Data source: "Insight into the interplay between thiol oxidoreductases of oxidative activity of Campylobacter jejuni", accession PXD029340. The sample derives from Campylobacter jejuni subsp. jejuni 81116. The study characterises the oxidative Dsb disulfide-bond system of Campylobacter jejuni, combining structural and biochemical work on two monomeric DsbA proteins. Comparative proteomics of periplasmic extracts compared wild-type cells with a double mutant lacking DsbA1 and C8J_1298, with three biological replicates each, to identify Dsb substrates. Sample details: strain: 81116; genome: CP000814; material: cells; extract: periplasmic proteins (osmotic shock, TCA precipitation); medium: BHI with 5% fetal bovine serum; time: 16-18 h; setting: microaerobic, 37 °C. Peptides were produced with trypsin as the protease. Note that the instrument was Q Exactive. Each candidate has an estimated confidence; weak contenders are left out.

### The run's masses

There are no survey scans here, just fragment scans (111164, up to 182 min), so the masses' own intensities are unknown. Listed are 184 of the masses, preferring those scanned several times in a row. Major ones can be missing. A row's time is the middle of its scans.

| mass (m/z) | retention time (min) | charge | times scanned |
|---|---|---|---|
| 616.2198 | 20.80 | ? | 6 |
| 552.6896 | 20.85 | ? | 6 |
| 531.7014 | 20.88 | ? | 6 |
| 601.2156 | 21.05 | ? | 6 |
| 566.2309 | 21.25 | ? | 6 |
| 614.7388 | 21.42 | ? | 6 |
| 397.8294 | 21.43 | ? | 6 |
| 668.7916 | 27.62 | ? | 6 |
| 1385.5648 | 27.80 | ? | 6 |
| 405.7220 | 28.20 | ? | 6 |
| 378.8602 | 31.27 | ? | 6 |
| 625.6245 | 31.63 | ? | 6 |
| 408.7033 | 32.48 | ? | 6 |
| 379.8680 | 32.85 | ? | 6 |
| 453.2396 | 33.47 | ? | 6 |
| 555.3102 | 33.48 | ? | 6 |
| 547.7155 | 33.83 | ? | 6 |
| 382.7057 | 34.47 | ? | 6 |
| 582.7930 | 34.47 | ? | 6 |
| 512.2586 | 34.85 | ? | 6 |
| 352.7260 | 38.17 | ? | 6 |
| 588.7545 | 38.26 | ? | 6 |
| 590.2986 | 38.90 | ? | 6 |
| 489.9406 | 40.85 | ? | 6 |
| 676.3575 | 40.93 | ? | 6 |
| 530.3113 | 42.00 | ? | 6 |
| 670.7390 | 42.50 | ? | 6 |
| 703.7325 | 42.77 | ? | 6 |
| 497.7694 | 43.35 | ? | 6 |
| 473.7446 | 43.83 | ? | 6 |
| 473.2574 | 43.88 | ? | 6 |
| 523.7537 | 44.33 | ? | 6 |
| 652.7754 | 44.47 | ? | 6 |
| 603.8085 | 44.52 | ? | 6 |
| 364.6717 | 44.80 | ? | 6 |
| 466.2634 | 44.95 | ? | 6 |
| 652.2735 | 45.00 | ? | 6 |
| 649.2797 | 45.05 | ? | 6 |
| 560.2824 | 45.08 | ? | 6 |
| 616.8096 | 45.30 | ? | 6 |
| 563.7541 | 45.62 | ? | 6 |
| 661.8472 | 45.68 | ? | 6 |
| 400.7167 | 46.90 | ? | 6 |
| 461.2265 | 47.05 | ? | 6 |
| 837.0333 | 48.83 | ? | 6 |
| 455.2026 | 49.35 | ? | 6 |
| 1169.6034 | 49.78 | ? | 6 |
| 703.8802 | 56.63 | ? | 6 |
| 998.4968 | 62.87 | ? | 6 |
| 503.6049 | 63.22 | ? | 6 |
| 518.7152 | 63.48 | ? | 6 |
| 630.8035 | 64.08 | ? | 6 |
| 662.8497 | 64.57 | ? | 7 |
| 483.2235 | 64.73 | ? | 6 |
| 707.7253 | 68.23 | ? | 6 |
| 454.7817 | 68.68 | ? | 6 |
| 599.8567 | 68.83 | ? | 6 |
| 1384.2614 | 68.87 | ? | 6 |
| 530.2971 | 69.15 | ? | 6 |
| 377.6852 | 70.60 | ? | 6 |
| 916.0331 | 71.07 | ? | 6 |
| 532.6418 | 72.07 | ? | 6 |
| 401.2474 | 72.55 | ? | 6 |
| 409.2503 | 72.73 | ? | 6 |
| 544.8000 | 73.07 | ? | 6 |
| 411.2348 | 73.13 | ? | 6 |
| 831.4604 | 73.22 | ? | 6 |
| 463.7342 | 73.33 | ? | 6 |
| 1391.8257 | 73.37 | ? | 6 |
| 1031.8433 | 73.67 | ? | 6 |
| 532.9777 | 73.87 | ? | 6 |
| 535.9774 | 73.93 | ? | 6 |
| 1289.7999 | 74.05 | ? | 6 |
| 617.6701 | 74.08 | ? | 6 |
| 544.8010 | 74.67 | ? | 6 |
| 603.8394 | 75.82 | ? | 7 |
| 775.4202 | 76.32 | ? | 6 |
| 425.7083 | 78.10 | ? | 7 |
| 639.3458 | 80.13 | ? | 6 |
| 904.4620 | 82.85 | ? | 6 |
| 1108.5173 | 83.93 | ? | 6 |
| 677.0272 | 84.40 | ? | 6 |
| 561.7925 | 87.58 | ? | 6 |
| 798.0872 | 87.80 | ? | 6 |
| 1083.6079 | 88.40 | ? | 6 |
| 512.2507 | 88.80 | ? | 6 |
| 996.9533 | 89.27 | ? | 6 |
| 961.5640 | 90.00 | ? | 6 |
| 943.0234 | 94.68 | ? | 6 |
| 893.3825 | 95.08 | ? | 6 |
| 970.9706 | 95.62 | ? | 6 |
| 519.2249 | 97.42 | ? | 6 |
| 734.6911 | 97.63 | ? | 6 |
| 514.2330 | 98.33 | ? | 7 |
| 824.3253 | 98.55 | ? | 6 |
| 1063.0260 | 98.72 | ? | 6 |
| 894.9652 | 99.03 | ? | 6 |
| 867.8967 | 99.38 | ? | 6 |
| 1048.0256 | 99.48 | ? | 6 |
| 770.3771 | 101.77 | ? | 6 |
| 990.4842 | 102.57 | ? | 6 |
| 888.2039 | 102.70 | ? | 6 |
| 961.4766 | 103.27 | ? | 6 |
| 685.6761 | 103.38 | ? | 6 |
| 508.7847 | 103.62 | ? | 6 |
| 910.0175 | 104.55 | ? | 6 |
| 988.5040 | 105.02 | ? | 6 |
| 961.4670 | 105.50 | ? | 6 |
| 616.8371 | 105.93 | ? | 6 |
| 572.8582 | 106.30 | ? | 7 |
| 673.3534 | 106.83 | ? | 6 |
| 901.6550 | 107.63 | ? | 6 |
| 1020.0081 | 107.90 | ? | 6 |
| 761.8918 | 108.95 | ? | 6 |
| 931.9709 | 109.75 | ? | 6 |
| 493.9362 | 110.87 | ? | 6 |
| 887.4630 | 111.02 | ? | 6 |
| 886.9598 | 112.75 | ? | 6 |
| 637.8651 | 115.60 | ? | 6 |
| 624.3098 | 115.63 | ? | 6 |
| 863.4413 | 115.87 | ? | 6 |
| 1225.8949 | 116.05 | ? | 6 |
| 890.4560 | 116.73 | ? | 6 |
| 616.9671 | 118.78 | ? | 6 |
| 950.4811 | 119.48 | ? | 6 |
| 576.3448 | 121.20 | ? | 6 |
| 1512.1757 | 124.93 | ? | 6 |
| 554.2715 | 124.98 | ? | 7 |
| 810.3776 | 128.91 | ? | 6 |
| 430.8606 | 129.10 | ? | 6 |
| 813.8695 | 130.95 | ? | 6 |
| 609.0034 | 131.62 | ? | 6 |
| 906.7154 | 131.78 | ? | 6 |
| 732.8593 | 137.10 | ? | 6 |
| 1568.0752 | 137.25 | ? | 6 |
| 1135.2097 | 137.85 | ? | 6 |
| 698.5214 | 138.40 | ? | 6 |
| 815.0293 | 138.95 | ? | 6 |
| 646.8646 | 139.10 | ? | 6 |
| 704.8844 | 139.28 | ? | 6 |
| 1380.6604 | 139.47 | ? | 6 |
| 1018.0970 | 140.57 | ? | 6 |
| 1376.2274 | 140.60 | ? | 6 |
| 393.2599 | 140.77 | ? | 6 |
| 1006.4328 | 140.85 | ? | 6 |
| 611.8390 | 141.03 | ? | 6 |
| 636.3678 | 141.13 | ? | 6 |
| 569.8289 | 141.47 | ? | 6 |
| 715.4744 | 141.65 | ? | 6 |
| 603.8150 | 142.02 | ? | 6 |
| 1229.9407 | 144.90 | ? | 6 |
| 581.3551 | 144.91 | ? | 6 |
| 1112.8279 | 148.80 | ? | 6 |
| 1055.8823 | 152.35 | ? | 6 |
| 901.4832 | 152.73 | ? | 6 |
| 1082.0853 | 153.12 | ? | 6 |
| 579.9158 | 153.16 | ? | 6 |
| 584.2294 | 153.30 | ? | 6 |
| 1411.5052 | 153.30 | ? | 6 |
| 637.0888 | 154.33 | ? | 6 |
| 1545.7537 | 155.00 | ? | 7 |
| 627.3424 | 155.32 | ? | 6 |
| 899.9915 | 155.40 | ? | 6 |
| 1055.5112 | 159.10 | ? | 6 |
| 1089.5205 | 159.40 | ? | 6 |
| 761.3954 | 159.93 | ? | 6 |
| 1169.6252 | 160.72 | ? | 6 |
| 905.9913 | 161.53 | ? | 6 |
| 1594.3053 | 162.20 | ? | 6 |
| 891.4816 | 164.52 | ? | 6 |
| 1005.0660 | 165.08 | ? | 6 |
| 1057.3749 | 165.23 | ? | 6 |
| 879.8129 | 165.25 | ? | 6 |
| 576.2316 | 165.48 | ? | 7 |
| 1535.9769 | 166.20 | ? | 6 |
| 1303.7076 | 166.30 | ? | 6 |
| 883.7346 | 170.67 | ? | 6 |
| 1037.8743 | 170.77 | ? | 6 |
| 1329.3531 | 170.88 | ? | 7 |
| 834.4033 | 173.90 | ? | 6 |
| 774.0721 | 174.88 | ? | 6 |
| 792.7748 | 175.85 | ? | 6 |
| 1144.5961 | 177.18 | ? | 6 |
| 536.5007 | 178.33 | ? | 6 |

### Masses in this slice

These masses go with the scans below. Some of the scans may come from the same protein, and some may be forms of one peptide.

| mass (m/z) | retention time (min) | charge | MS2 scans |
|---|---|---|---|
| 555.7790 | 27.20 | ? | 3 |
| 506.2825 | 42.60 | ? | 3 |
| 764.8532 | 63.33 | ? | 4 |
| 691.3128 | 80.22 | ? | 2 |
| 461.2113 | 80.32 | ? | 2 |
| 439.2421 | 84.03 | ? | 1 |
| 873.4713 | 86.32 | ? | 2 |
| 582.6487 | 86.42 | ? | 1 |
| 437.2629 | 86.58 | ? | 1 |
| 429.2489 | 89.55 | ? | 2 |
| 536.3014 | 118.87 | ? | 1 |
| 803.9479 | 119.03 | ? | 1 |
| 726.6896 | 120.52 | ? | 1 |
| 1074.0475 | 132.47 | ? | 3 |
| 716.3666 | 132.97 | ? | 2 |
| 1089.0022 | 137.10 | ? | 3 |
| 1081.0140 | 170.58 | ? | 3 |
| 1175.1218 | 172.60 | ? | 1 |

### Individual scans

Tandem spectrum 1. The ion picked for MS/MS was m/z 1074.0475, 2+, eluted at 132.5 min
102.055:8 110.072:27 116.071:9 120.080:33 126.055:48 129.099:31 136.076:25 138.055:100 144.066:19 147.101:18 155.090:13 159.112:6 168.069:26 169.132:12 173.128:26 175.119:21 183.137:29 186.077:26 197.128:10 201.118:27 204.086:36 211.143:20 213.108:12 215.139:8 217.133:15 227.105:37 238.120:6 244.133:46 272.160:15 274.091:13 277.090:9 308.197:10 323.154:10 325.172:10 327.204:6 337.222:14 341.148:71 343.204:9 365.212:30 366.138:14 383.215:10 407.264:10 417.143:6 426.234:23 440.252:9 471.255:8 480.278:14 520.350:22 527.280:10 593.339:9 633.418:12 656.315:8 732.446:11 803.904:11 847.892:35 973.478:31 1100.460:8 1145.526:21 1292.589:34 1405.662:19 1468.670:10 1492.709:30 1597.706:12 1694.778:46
Fragment matches: 175.119 is y1 +R, 593.339 is y5, 973.478 is y8 +HQD, 1145.526 is y10 +GD, 1292.589 is y11 +F, 1405.662 is y12 +I, 1492.709 is y13 +S, 272.160 is b3 +SLA, 343.204 is b4 +A, 471.255 is b5 +Q, 173.128 is a2, 110.072 is immonium H, 120.080 is immonium F, 136.076 is immonium Y
What it could be:
* SLAAQALSIFGDHQDIYAAR, probability 99%
Source protein: Pyruvate:ferredoxin (Flavodoxin) oxidoreductase (nifJ, A0A5T0NAI3)

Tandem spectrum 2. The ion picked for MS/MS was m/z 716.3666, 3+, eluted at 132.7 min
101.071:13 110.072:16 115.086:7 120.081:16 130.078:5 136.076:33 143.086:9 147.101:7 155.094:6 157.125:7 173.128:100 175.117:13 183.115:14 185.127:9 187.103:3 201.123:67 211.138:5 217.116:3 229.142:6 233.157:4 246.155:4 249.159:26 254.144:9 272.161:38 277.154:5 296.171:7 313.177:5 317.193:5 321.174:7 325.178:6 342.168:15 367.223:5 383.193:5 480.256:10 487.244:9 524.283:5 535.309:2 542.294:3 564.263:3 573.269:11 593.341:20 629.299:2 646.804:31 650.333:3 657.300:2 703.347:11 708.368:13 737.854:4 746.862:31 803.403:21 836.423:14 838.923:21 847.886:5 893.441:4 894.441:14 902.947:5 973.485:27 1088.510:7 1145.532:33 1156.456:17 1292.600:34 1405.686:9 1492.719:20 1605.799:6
Same neutral mass as scan 1, at another charge and at about the same time. Recurring here: scan 1's b3, y1, y5, y8, y10, y11, y12 and y13.
Fragment matches: 175.117 is y1 +R, 246.155 is y2 +A, 317.193 is y3 +A, 480.256 is y4 +Y, 593.341 is y5 +I, 708.368 is y6 +D, 836.423 is y7 +Q, 973.485 is y8 +H, 487.244 is y8++, 1088.510 is y9 +D, 1145.532 is y10 +G, 573.269 is y10++, 1292.600 is y11 +F, 646.804 is y11++, 1405.686 is y12 +I, 703.347 is y12++, 1492.719 is y13 +S, 746.862 is y13++, 1605.799 is y14 +L, 803.403 is y14++, 838.923 is y15++ +A, 902.947 is y16++ +Q, 201.123 is b2 +SL, 272.161 is b3 +A, 542.294 is b6 +AQA, 564.263 is y10-H2O++, 737.854 is y13-H2O++, 894.441 is y16-NH3++, 183.115 is b2-H2O, 524.283 is b6-H2O, 173.128 is a2, 185.127 is int LA, 249.159 is int IY-CO, 277.154 is int IY, 101.071 is immonium Q, 110.072 is immonium H, 120.081 is immonium F, 136.076 is immonium Y
What it could be:
* SLAAQALSIFGDHQDIYAAR, probability 99%
Source protein: Pyruvate:ferredoxin (Flavodoxin) oxidoreductase (nifJ, A0A5T0NAI3)

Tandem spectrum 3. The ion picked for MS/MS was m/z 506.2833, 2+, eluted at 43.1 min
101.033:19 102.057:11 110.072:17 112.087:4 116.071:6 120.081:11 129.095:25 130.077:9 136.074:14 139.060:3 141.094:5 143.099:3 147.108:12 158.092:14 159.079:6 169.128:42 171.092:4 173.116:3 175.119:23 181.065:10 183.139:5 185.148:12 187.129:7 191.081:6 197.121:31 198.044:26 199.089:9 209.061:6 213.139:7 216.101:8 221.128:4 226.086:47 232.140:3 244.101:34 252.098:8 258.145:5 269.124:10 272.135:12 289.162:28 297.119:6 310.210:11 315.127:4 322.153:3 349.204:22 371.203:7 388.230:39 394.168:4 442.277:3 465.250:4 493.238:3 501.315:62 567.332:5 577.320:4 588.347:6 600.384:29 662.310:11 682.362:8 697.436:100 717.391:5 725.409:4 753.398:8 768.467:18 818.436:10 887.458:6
Fragment matches: 175.119 is y1 +R, 232.140 is y2 +G, 289.162 is y3 +G, 388.230 is y4 +V, 501.315 is y5 +I, 600.384 is y6 +V, 697.436 is y7 +P, 768.467 is y8 +A, 315.127 is b3 +ENA, 158.092 is y1-NH3, 272.135 is y3-NH3, 371.203 is y4-NH3, 297.119 is b3-H2O, 394.168 is b4-H2O, 493.238 is b5-H2O, 112.087 is immonium R-NH3
What it could be:
* ENAPVIVGGR, probability 99%
Source protein: Pyruvate:ferredoxin (Flavodoxin) oxidoreductase (nifJ, A0A5T0NAI3)

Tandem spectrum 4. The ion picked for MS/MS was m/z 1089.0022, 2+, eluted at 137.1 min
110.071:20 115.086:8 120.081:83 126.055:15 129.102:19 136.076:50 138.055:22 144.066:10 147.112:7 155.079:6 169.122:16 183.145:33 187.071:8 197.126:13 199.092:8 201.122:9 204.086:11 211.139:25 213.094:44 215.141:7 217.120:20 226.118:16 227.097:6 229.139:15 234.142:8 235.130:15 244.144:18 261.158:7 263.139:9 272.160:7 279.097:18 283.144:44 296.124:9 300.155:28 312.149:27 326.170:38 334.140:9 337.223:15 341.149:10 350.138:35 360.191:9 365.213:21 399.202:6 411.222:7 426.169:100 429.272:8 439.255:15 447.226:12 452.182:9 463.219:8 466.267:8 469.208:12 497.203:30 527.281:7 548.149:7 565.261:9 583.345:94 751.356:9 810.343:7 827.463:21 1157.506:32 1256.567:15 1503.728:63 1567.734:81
Fragment matches: 147.112 is y1 +K, 234.142 is y2 +S, 751.356 is y6, 1157.506 is y9 +NEY, 1256.567 is y10 +V, 1567.734 is y13 +PDV, 426.169 is b3 +FYD, 497.203 is b4 +A, 129.102 is y1-H2O, 217.120 is y2-NH3, 1503.728 is y13-CH4SO, 283.144 is a2, 469.208 is a4, 300.155 is int DAL, 326.170 is int LPD, 411.222 is int PDVV, 463.219 is int YDAL, 120.081 is immonium F, 136.076 is immonium Y
What it could be:
* FYDALPDVVNEYM(+15.99)QEISK, probability 90%
Source protein: Pyruvate:ferredoxin (Flavodoxin) oxidoreductase (nifJ, A0A5T0NAI3)

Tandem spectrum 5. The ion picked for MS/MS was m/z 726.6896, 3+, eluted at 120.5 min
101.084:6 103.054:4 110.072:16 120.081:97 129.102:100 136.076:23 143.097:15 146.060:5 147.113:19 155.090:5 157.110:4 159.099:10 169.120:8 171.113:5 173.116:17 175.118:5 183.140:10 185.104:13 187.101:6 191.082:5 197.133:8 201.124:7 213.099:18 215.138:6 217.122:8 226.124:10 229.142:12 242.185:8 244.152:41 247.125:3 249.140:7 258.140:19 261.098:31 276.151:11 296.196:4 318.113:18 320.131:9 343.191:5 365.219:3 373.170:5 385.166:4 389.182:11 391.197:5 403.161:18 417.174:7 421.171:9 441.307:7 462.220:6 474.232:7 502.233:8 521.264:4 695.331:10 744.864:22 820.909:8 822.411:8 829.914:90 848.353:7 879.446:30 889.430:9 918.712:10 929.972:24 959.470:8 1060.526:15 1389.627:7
Fragment matches: 147.113 is y1 +K, 276.151 is y2 +E, 521.264 is y5 +STG, 822.411 is y8 +TSL, 959.470 is y9 +H, 1060.526 is y10 +T, 1389.627 is y13 +DDV, 695.331 is y13++, 744.864 is y14++ +V, 829.914 is y16++ +GI, 879.446 is y17++ +V, 929.972 is y18++ +T, 421.171 is b4, 129.102 is y1-H2O, 820.909 is y16-H2O++, 403.161 is b4-H2O, 502.233 is b5-H2O, 171.113 is int GI, 201.124 is int TV, 110.072 is immonium H, 120.081 is immonium F
What it could be:
* DGFTVGIVDDVTHTSLSTGEK, probability 99%
Source protein: Pyruvate:ferredoxin (Flavodoxin) oxidoreductase (nifJ, A0A5T0NAI3)

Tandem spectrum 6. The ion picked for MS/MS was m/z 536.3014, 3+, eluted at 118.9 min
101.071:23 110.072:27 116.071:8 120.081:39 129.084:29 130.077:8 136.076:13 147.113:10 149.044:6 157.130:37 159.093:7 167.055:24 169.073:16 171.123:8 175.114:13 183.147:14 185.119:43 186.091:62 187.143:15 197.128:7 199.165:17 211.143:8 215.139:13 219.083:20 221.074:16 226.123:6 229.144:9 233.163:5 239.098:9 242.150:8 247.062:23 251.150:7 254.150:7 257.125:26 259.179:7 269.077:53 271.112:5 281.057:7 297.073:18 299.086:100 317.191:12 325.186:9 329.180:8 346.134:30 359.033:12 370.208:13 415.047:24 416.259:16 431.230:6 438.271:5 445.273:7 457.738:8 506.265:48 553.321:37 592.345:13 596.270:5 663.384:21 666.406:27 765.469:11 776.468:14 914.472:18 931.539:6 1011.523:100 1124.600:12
Fragment matches: 317.191 is y3 +AAR, 416.259 is y4 +V, 553.321 is y5 +H, 666.406 is y6 +I, 765.469 is y7 +V, 914.472 is y8 +C(+45.99), 457.738 is y8++, 1011.523 is y9 +P, 506.265 is y9++, 1124.600 is y10 +L, 242.150 is b3 +IAG, 370.208 is b4 +Q, 257.125 is int AGQ, 596.270 is int PC(+45.99)VIH, 101.071 is immonium Q, 110.072 is immonium H
What it could be:
* IAGQLLPC(+45.99)VIHVAAR, probability 99%
Source protein: Pyruvate:ferredoxin (Flavodoxin) oxidoreductase (nifJ, A0A5T0NAI3)

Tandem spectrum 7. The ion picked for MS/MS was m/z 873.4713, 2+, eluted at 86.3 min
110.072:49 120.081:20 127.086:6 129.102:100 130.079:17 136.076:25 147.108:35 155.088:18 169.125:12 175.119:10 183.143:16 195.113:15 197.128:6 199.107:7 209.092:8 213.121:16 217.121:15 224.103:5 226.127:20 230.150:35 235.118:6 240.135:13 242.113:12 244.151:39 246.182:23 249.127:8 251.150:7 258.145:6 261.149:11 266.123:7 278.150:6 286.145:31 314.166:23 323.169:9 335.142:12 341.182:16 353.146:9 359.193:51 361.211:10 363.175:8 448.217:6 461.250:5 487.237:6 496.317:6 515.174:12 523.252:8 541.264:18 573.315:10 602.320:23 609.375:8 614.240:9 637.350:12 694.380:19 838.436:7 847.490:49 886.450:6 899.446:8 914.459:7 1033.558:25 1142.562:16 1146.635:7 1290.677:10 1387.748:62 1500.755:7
Fragment matches: 246.182 is y2 +VK, 361.211 is y3 +D, 637.350 is y5 +YL, 847.490 is y7 +PL, 1033.558 is y9 +GE, 1146.635 is y10 +L, 1290.677 is y12 +GS, 1387.748 is y13 +P, 694.380 is y13++, 230.150 is b2 +TK, 359.193 is b3 +E, 899.446 is b9, 1500.755 is b14, 129.102 is y1-H2O, 213.121 is b2-NH3, 341.182 is b3-H2O, 224.103 is int PGS-H2O, 240.135 is int GSL-H2O, 242.113 is int PGS, 258.145 is int GSL, 541.264 is int PGSLGE, 602.320 is int PLYLD, 136.076 is immonium Y
What it could be:
* TKEPGSLGEPLYLDVK, probability 50%
* TKEPGSLGEPLYIDVK, probability 50%
Leucine and isoleucine cannot be told apart here.
Source protein: Pyruvate:ferredoxin (Flavodoxin) oxidoreductase (nifJ, A0A5T0NAI3)

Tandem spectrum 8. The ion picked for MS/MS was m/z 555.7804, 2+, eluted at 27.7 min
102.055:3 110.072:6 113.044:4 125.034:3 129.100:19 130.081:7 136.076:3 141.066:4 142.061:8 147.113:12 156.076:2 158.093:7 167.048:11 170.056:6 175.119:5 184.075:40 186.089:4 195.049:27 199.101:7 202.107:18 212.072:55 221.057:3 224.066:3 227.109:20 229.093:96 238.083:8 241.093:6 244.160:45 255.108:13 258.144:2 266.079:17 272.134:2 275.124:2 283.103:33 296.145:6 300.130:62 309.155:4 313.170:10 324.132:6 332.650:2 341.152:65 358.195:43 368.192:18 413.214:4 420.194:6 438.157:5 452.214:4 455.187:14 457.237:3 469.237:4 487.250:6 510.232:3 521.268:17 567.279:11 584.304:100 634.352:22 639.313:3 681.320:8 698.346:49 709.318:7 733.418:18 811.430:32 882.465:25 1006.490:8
Fragment matches: 147.113 is y1 +K, 487.250 is y4 +ENP, 584.304 is y5 +P, 698.346 is y6 +N, 811.430 is y7 +L, 882.465 is y8 +A, 229.093 is b2 +NN, 300.130 is b3 +A, 413.214 is b4 +L, 469.237 is y4-H2O, 567.279 is y5-NH3, 681.320 is y6-NH3, 283.103 is b3-NH3, 510.232 is b5-NH3, 272.134 is a3, 158.093 is int NA-CO, 186.089 is int NA, 455.187 is int NPEN, 102.055 is immonium E
What it could be:
* NNALNPENPK, probability 99%
Source protein: Pyruvate:ferredoxin (Flavodoxin) oxidoreductase (nifJ, A0A5T0NAI3)

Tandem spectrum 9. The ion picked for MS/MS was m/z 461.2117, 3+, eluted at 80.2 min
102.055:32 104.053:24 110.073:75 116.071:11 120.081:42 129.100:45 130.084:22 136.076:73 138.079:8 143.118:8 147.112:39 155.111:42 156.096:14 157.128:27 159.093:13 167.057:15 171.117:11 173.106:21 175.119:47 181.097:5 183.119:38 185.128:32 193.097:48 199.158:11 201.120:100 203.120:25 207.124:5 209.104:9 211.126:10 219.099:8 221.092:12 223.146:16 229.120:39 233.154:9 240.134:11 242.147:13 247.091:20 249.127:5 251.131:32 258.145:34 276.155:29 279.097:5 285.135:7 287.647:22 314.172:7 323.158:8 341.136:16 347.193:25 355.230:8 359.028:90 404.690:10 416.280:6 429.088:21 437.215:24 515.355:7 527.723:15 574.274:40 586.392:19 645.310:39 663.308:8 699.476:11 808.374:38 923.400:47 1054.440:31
Fragment matches: 175.119 is y1 +R, 437.215 is y3 +FD, 574.274 is y4 +H, 645.310 is y5 +A, 323.158 is y5++, 808.374 is y6 +Y, 404.690 is y6++, 923.400 is y7 +D, 1054.440 is y8 +M, 527.723 is y8++, 229.120 is b2 +VE, 209.104 is int AH, 279.097 is int DY, 285.135 is int HF, 102.055 is immonium E, 104.053 is immonium M, 110.073 is immonium H, 120.081 is immonium F, 136.076 is immonium Y
What it could be:
* VEVMDYAHFDR, probability 99%
Source protein: Pyruvate:ferredoxin (Flavodoxin) oxidoreductase (nifJ, A0A5T0NAI3)

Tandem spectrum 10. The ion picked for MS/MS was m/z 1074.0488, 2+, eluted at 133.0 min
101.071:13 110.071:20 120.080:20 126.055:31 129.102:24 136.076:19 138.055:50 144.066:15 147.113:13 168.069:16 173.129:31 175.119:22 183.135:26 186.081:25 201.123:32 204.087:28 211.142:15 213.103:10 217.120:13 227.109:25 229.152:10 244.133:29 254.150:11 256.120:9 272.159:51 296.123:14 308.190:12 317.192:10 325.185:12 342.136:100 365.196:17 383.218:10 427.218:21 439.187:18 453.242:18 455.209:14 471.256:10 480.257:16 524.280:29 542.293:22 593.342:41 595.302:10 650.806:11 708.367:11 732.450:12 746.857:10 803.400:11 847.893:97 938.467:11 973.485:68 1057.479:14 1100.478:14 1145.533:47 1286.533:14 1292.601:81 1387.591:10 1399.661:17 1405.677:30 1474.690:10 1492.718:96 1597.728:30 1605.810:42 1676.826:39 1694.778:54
The same precursor as scan 1. Shared peaks include that scan's b5, y1, y5, y8, y10, y11, y12 and y13.
Fragment matches: 175.119 is y1 +R, 317.192 is y3 +AA, 480.257 is y4 +Y, 593.342 is y5 +I, 708.367 is y6 +D, 973.485 is y8 +HQ, 1145.533 is y10 +GD, 1292.601 is y11 +F, 1405.677 is y12 +I, 1492.718 is y13 +S, 746.857 is y13++, 1605.810 is y14 +L, 803.400 is y14++, 1676.826 is y15 +A, 938.467 is y17++ +AQ, 201.123 is b2 +SL, 272.159 is b3 +A, 471.256 is b5 +AQ, 542.293 is b6 +A, 1474.690 is y13-H2O, 254.150 is b3-H2O, 325.185 is b4-H2O, 453.242 is b5-H2O, 524.280 is b6-H2O, 173.129 is a2, 101.071 is immonium Q, 110.071 is immonium H, 120.080 is immonium F, 136.076 is immonium Y
What it could be:
* SLAAQALSIFGDHQDIYAAR, probability 99%
Source protein: Pyruvate:ferredoxin (Flavodoxin) oxidoreductase (nifJ, A0A5T0NAI3)

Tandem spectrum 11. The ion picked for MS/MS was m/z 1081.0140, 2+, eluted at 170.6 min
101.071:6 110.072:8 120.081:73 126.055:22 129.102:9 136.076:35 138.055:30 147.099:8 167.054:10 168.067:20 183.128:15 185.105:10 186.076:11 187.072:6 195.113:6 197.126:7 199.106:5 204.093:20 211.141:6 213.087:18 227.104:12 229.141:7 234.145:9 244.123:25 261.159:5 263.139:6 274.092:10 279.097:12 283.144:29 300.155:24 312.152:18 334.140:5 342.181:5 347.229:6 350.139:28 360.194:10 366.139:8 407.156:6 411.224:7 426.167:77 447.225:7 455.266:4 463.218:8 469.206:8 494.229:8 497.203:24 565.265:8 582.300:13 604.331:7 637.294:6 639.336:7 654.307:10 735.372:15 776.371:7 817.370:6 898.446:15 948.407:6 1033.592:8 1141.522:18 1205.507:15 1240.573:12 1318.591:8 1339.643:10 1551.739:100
Relative to scan 4, this peptide measures about 15.98 Da lighter. Recurring here: scan 4's b3, b4 and y2. Moved by the same mass: that scan's y6 to 735.372, y9 to 1141.522, y13 to 1551.739.
Fragment matches: 234.145 is y2 +SK, 347.229 is y3 +I, 604.331 is y5 +QE, 735.372 is y6 +M, 1141.522 is y9 +NEY, 1551.739 is y13, 776.371 is y13++, 426.167 is b3 +FYD, 497.203 is b4 +A, 129.102 is y1-H2O, 283.144 is a2, 469.206 is a4, 187.072 is int DA, 213.087 is int PD, 279.097 is int YD, 300.155 is int DAL, 407.156 is int NEY, 411.224 is int PDVV, 463.218 is int YDAL, 654.307 is int PDVVNE, 101.071 is immonium Q, 120.081 is immonium F, 136.076 is immonium Y
What it could be:
* FYDALPDVVNEYMQEISK, probability 99%
Source protein: Pyruvate:ferredoxin (Flavodoxin) oxidoreductase (nifJ, A0A5T0NAI3)

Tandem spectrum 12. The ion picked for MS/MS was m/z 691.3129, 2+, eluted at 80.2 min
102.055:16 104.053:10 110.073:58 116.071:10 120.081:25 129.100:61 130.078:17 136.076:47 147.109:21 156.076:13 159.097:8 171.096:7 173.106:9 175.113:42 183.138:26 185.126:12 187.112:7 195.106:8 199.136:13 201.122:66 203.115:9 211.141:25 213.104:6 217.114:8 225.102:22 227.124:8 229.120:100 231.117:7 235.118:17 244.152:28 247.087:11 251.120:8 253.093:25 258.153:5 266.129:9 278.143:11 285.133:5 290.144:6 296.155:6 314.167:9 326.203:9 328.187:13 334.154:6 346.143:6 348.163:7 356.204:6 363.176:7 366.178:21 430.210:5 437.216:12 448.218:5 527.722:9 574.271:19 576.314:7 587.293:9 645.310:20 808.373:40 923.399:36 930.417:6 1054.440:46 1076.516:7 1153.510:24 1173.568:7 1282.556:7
Same neutral mass as scan 9, in a different charge state and at about the same time. The peaks in common include that scan's b2, y3, y4, y5, y6, y7, y8 and y8++.
Fragment matches: 290.144 is y2 +DR, 437.216 is y3 +F, 574.271 is y4 +H, 645.310 is y5 +A, 808.373 is y6 +Y, 923.399 is y7 +D, 1054.440 is y8 +M, 527.722 is y8++, 1153.510 is y9 +V, 1282.556 is y10 +E, 229.120 is b2 +VE, 328.187 is b3 +V, 201.122 is a2, 231.117 is int VM, 285.133 is int HF, 346.143 is int VMD, 102.055 is immonium E, 104.053 is immonium M, 110.073 is immonium H, 120.081 is immonium F, 136.076 is immonium Y
What it could be:
* VEVMDYAHFDR, probability 99%
Source protein: Pyruvate:ferredoxin (Flavodoxin) oxidoreductase (nifJ, A0A5T0NAI3)

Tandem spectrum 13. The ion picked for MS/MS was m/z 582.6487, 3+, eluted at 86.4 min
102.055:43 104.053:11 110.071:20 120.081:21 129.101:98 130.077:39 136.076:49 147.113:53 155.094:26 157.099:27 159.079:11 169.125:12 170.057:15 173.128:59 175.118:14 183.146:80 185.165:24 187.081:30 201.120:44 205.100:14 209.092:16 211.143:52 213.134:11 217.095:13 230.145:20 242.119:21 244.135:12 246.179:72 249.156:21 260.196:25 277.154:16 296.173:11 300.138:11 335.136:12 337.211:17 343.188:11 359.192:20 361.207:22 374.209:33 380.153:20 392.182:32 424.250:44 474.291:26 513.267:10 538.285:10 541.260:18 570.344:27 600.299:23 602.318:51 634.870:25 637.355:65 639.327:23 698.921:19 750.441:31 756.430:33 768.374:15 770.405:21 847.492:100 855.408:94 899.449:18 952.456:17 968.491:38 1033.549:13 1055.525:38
Fragment matches: 147.113 is y1 +K, 246.179 is y2 +V, 361.207 is y3 +D, 474.291 is y4 +L, 637.355 is y5 +Y, 750.441 is y6 +L, 847.492 is y7 +P, 424.250 is y7++, 1033.549 is y9 +GE, 359.192 is b3 +TKE, 513.267 is b5 +PG, 600.299 is b6 +S, 770.405 is b8 +LG, 899.449 is b9 +E, 129.101 is y1-H2O, 374.209 is int PLY, 392.182 is int YLD, 541.260 is int PGSLGE, 602.318 is int PLYLD, 102.055 is immonium E, 136.076 is immonium Y
What it could be:
* TKEPGSLGEPLYLDVK, probability 50%
* TKEPGSLGEPLYIDVK, probability 50%
Leucine and isoleucine cannot be told apart here.
Source protein: Pyruvate:ferredoxin (Flavodoxin) oxidoreductase (nifJ, A0A5T0NAI3)

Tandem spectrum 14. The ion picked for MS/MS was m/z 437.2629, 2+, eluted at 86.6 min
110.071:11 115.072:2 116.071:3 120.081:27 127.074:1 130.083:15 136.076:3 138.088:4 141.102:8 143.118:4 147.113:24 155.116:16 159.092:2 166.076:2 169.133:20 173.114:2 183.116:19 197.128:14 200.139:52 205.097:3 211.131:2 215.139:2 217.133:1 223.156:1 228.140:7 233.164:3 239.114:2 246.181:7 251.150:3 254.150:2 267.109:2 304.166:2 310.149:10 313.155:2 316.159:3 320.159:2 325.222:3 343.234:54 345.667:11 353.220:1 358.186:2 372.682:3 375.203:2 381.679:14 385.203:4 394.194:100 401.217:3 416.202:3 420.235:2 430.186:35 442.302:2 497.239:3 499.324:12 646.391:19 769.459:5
Fragment matches: 147.113 is y1 +K, 246.181 is y2 +V, 343.234 is y3 +P, 442.302 is y4 +V, 499.324 is y5 +G, 646.391 is y6 +F, 375.203 is b3 +NLF, 325.222 is y3-H2O, 200.139 is a2, 254.150 is int GVP, 304.166 is int FGV, 353.220 is int GVPV, 401.217 is int FGVP, 120.081 is immonium F
What it could be:
* NLFGVPVK, probability 99%
Source protein: Pyruvate:ferredoxin (Flavodoxin) oxidoreductase (nifJ, A0A5T0NAI3)

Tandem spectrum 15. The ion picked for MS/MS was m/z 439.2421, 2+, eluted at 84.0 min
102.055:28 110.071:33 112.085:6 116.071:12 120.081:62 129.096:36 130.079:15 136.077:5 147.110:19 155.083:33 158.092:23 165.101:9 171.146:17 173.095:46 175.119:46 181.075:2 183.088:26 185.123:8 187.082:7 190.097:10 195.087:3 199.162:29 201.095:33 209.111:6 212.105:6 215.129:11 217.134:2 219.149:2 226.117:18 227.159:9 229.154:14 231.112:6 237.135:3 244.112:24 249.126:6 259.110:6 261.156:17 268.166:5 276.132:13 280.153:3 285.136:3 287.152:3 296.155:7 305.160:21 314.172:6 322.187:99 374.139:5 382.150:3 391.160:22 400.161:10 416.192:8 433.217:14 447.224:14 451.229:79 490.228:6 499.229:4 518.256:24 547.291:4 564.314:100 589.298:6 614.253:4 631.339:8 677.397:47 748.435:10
Fragment matches: 175.119 is y1 +R, 322.187 is y2 +F, 451.229 is y3 +E, 564.314 is y4 +L, 677.397 is y5 +L, 748.435 is y6 +A, 314.172 is b3 +EAL, 158.092 is y1-NH3, 305.160 is y2-NH3, 433.217 is y3-H2O, 547.291 is y4-NH3, 102.055 is a1, 173.095 is a2, 112.085 is immonium R-NH3, 120.081 is immonium F
What it could be:
* EALLEFR, probability 99%
Source protein: Pyruvate:ferredoxin (Flavodoxin) oxidoreductase (nifJ, A0A5T0NAI3)

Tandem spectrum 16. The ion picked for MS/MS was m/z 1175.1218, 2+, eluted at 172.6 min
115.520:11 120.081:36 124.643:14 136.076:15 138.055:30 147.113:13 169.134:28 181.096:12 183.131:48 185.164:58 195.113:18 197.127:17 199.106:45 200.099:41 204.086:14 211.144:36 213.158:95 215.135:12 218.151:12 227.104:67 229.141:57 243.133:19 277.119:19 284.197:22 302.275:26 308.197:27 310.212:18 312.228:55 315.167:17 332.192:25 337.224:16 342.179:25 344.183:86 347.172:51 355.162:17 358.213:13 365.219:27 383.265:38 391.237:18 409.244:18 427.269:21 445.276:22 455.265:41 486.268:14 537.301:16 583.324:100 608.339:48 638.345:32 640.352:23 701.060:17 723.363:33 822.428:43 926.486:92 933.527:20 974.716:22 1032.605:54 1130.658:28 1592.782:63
Fragment matches: 147.113 is y1 +K, 218.151 is y2 +A, 332.192 is y3 +N, 445.276 is y4 +L, 608.339 is y5 +Y, 723.363 is y6 +D, 822.428 is y7 +V, 213.158 is b2 +VI, 312.228 is b3 +V, 383.265 is b4 +A, 315.167 is y3-NH3, 640.352 is b7-H2O, 185.164 is a2, 284.197 is int IVA, 136.076 is immonium Y
What it could be:
* VIVAMGSVTQALEEVVDYLNAK, probability 90%
Source protein: Pyruvate:ferredoxin (Flavodoxin) oxidoreductase (nifJ, A0A5T0NAI3)

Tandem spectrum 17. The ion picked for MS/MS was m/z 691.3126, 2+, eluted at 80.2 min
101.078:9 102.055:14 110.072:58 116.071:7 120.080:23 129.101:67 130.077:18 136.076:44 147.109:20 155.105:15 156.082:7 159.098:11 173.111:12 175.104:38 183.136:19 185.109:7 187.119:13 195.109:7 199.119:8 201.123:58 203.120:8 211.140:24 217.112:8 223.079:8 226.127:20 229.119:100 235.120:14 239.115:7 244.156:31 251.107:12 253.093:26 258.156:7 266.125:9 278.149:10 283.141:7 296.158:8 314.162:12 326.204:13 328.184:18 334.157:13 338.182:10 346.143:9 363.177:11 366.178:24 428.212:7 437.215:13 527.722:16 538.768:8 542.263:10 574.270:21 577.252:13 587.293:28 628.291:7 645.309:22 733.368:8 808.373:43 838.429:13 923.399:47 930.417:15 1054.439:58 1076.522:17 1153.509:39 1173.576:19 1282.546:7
The same precursor as scan 12 and at about the same time. Recurring here: scan 12's y4, y5, y6, y7, y8, y8++, y9 and y10.
Fragment matches: 437.215 is y3 +FDR, 574.270 is y4 +H, 645.309 is y5 +A, 808.373 is y6 +Y, 923.399 is y7 +D, 1054.439 is y8 +M, 527.722 is y8++, 1153.509 is y9 +V, 577.252 is y9++, 1282.546 is y10 +E, 229.119 is b2 +VE, 328.184 is b3 +V, 628.291 is y5-NH3, 201.123 is a2, 346.143 is int VMD, 102.055 is immonium E, 110.072 is immonium H, 120.080 is immonium F, 136.076 is immonium Y
What it could be:
* VEVMDYAHFDR, probability 99%
Source protein: Pyruvate:ferredoxin (Flavodoxin) oxidoreductase (nifJ, A0A5T0NAI3)

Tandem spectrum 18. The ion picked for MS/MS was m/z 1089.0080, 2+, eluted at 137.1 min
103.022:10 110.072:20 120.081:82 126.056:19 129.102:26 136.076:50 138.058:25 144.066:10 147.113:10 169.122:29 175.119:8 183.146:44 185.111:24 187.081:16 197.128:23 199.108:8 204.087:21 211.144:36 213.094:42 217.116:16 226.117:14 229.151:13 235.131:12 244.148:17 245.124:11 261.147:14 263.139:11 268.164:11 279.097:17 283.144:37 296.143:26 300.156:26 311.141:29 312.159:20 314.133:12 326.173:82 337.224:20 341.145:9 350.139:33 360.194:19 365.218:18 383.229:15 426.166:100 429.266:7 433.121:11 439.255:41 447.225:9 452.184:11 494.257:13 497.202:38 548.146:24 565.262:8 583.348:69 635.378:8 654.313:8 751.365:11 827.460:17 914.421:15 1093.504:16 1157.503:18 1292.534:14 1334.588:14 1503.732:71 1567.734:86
The same precursor as scan 4 and at about the same time. Shared peaks include that scan's b3, b4, y1, y6, y9 and y13.
Fragment matches: 147.113 is y1 +K, 751.365 is y6, 914.421 is y7 +Y, 1157.503 is y9 +NE, 1567.734 is y13, 311.141 is b2 +FY, 426.166 is b3 +D, 497.202 is b4 +A, 129.102 is y1-H2O, 217.116 is y2-NH3, 1503.732 is y13-CH4SO, 283.144 is a2, 300.156 is int DAL, 326.173 is int LPD, 654.313 is int PDVVNE, 120.081 is immonium F, 136.076 is immonium Y
What it could be:
* FYDALPDVVNEYM(+15.99)QEISK, probability 90%
Source protein: Pyruvate:ferredoxin (Flavodoxin) oxidoreductase (nifJ, A0A5T0NAI3)

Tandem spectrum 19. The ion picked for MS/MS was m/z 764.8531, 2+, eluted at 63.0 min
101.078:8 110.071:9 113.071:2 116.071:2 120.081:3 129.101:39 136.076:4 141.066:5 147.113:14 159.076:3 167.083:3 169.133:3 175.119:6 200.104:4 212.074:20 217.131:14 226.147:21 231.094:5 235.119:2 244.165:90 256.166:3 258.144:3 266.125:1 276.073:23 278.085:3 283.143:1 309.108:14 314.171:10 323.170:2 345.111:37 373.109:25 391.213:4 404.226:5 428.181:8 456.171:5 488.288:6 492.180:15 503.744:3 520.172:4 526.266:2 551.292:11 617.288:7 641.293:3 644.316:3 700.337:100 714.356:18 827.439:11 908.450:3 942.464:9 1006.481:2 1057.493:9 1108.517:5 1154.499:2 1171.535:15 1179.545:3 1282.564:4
Fragment matches: 175.119 is y1 +R, 404.226 is y3 +QT, 551.292 is y4 +F, 714.356 is y5 +Y, 827.439 is y6 +I, 942.464 is y7 +D, 1057.493 is y8 +D, 1171.535 is y9 +N, 159.076 is b2 +GT, 1154.499 is y9-NH3, 1282.564 is y10-NH3, 641.293 is y10-H2O++, 141.066 is b2-H2O, 120.081 is immonium F, 136.076 is immonium Y
What it could be:
* GTAQNDDIYFQTR, probability 99%
Source protein: Pyruvate:ferredoxin (Flavodoxin) oxidoreductase (nifJ, A0A5T0NAI3)

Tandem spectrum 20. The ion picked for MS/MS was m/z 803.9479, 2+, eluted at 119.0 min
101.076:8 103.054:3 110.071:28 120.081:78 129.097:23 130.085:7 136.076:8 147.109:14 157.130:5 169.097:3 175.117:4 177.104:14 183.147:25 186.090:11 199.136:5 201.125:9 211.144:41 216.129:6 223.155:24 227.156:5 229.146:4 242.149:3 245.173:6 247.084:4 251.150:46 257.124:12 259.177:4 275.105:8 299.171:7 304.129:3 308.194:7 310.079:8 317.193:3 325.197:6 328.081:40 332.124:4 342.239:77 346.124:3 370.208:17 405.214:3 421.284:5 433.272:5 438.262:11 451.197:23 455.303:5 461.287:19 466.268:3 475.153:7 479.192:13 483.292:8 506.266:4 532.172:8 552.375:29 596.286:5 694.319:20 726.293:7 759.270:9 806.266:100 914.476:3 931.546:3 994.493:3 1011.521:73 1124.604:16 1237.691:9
The same neutral mass as scan 6, at another charge and at about the same time. The peaks in common include that scan's b3, b4, y3, y8, y9, y9++ and y10.
Fragment matches: 175.117 is y1 +R, 317.193 is y3 +AA, 914.476 is y8, 1011.521 is y9 +P, 506.266 is y9++, 1124.604 is y10 +L, 1237.691 is y11 +L, 242.149 is b3 +IAG, 370.208 is b4 +Q, 483.292 is b5 +L, 994.493 is y9-NH3, 466.268 is b5-NH3, 110.071 is immonium H
What it could be:
* IAGQLLPC(+45.99)VIHVAAR, probability 99%
Source protein: Pyruvate:ferredoxin (Flavodoxin) oxidoreductase (nifJ, A0A5T0NAI3)

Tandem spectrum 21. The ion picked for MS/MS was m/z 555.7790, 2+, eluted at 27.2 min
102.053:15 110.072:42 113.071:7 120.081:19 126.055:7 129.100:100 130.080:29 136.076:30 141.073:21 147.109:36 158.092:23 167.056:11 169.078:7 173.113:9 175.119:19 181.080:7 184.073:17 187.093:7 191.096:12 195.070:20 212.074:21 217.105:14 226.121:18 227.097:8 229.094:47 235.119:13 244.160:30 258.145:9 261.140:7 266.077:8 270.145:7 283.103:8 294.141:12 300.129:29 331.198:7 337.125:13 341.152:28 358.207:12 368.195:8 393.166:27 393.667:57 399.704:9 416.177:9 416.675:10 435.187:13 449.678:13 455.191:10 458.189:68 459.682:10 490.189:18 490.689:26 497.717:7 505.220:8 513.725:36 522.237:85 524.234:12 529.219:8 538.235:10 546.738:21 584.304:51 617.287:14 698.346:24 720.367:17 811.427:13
The same precursor as scan 8. Recurring here: that scan's b2, b3, y5, y6 and y7.
Fragment matches: 358.207 is y3 +NPK, 584.304 is y5 +PE, 698.346 is y6 +N, 811.427 is y7 +L, 229.094 is b2 +NN, 300.129 is b3 +A, 283.103 is b3-NH3
What it could be:
* NNALNPENPK, probability 90%
Source protein: Pyruvate:ferredoxin (Flavodoxin) oxidoreductase (nifJ, A0A5T0NAI3)

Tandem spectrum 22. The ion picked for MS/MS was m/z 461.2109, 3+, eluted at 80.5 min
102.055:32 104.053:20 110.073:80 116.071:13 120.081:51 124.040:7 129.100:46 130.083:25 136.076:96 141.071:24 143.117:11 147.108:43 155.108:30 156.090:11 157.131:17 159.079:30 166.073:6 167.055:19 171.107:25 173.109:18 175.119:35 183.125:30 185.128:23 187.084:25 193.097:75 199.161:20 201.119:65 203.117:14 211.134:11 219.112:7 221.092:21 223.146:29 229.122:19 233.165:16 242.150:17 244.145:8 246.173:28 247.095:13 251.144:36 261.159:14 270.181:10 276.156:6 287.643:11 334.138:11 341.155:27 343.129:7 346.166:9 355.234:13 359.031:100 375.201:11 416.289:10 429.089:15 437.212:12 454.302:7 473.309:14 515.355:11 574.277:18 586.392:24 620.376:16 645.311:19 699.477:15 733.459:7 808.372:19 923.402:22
Same neutral mass as scan 17, in a different charge state and at about the same time. Shared peaks include that scan's b2, y3, y4, y5, y6 and y7.
Fragment matches: 175.119 is y1 +R, 437.212 is y3 +FD, 219.112 is y3++, 574.277 is y4 +H, 287.643 is y4++, 645.311 is y5 +A, 808.372 is y6 +Y, 923.402 is y7 +D, 229.122 is b2 +VE, 102.055 is immonium E, 104.053 is immonium M, 110.073 is immonium H, 120.081 is immonium F, 136.076 is immonium Y
What it could be:
* VEVMDYAHFDR, probability 99%
Source protein: Pyruvate:ferredoxin (Flavodoxin) oxidoreductase (nifJ, A0A5T0NAI3)
Likely also present: GYLAVAVVK (2+, m/z 460.28): 221.092 is b2, 416.289 is y4, 515.355 is y5, 586.392 is y6, 699.477 is y7

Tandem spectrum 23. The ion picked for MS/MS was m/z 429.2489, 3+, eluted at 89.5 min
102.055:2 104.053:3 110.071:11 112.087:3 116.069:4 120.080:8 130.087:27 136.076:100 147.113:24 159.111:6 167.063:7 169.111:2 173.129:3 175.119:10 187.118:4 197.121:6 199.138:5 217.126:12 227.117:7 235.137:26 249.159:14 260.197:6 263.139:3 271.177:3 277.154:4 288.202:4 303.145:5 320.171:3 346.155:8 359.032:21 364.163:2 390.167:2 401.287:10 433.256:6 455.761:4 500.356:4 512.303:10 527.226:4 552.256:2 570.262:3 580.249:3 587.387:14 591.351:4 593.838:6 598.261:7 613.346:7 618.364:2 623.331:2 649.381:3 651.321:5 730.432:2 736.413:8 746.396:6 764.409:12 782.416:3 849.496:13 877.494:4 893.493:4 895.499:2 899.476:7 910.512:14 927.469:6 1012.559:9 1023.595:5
Fragment matches: 147.113 is y1 +K, 260.197 is y2 +L, 591.351 is y5 +PFS, 910.512 is y7 +YR, 455.761 is y7++, 1023.595 is y8 +L, 512.303 is y8++, 593.838 is y9++ +Y, 263.139 is b2 +VY, 130.087 is y1-NH3, 893.493 is y7-NH3, 249.159 is int YL-CO, 277.154 is int YL, 320.171 is int YR, 433.256 is int LYR, 112.087 is immonium R-NH3, 120.080 is immonium F, 136.076 is immonium Y
What it could be:
* VYLYRPFSLK, probability 99%
Source protein: Pyruvate:ferredoxin (Flavodoxin) oxidoreductase (nifJ, A0A5T0NAI3)
Likely also present: HPEYAVSVLLR (3+, m/z 428.58): 175.119 is y1, 288.202 is y2, 364.163 is b3, 401.287 is y3, 500.356 is y4, 527.226 is b4, 587.387 is y5, 598.261 is b5

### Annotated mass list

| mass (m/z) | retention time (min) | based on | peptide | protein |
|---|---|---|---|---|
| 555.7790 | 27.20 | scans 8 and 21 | NNALNPENPK | nifJ |
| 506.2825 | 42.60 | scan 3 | ENAPVIVGGR | nifJ |
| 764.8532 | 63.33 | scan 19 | GTAQNDDIYFQTR | nifJ |
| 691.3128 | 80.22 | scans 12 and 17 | VEVMDYAHFDR | nifJ |
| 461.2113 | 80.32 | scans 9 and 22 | VEVMDYAHFDR | nifJ |
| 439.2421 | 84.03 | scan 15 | EALLEFR | nifJ |
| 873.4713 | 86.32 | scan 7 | TKEPGSLGEPLYLDVK (I or L uncertain) | nifJ |
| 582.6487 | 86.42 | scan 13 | TKEPGSLGEPLYLDVK (I or L uncertain) | nifJ |
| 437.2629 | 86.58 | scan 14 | NLFGVPVK | nifJ |
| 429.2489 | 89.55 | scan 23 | VYLYRPFSLK | nifJ |
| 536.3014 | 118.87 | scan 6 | IAGQLLPC(+45.99)VIHVAAR | nifJ |
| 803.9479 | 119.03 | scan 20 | IAGQLLPC(+45.99)VIHVAAR | nifJ |
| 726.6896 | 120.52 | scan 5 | DGFTVGIVDDVTHTSLSTGEK | nifJ |
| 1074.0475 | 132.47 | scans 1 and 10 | SLAAQALSIFGDHQDIYAAR | nifJ |
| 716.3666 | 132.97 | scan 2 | SLAAQALSIFGDHQDIYAAR | nifJ |
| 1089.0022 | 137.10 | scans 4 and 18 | FYDALPDVVNEYM(+15.99)QEISK | nifJ |
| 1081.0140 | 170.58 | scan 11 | FYDALPDVVNEYMQEISK | nifJ |
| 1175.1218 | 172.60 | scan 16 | VIVAMGSVTQALEEVVDYLNAK | nifJ |

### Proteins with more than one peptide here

- Scans 1, 2, 3, 4, 5, 6, 7, 8, 9, 10, 11, 12, 13, 14, 15, 16, 17, 18, 19, 20, 21, 22 and 23: 13 peptides of Pyruvate:ferredoxin (Flavodoxin) oxidoreductase (nifJ, A0A5T0NAI3). These scans cover residues 50-57, 100-134, 183-193, 198-214, 217-229, 235-252, 272-293, 302-311, 330-345, 352-361 and 388-408 of its 1186 residues.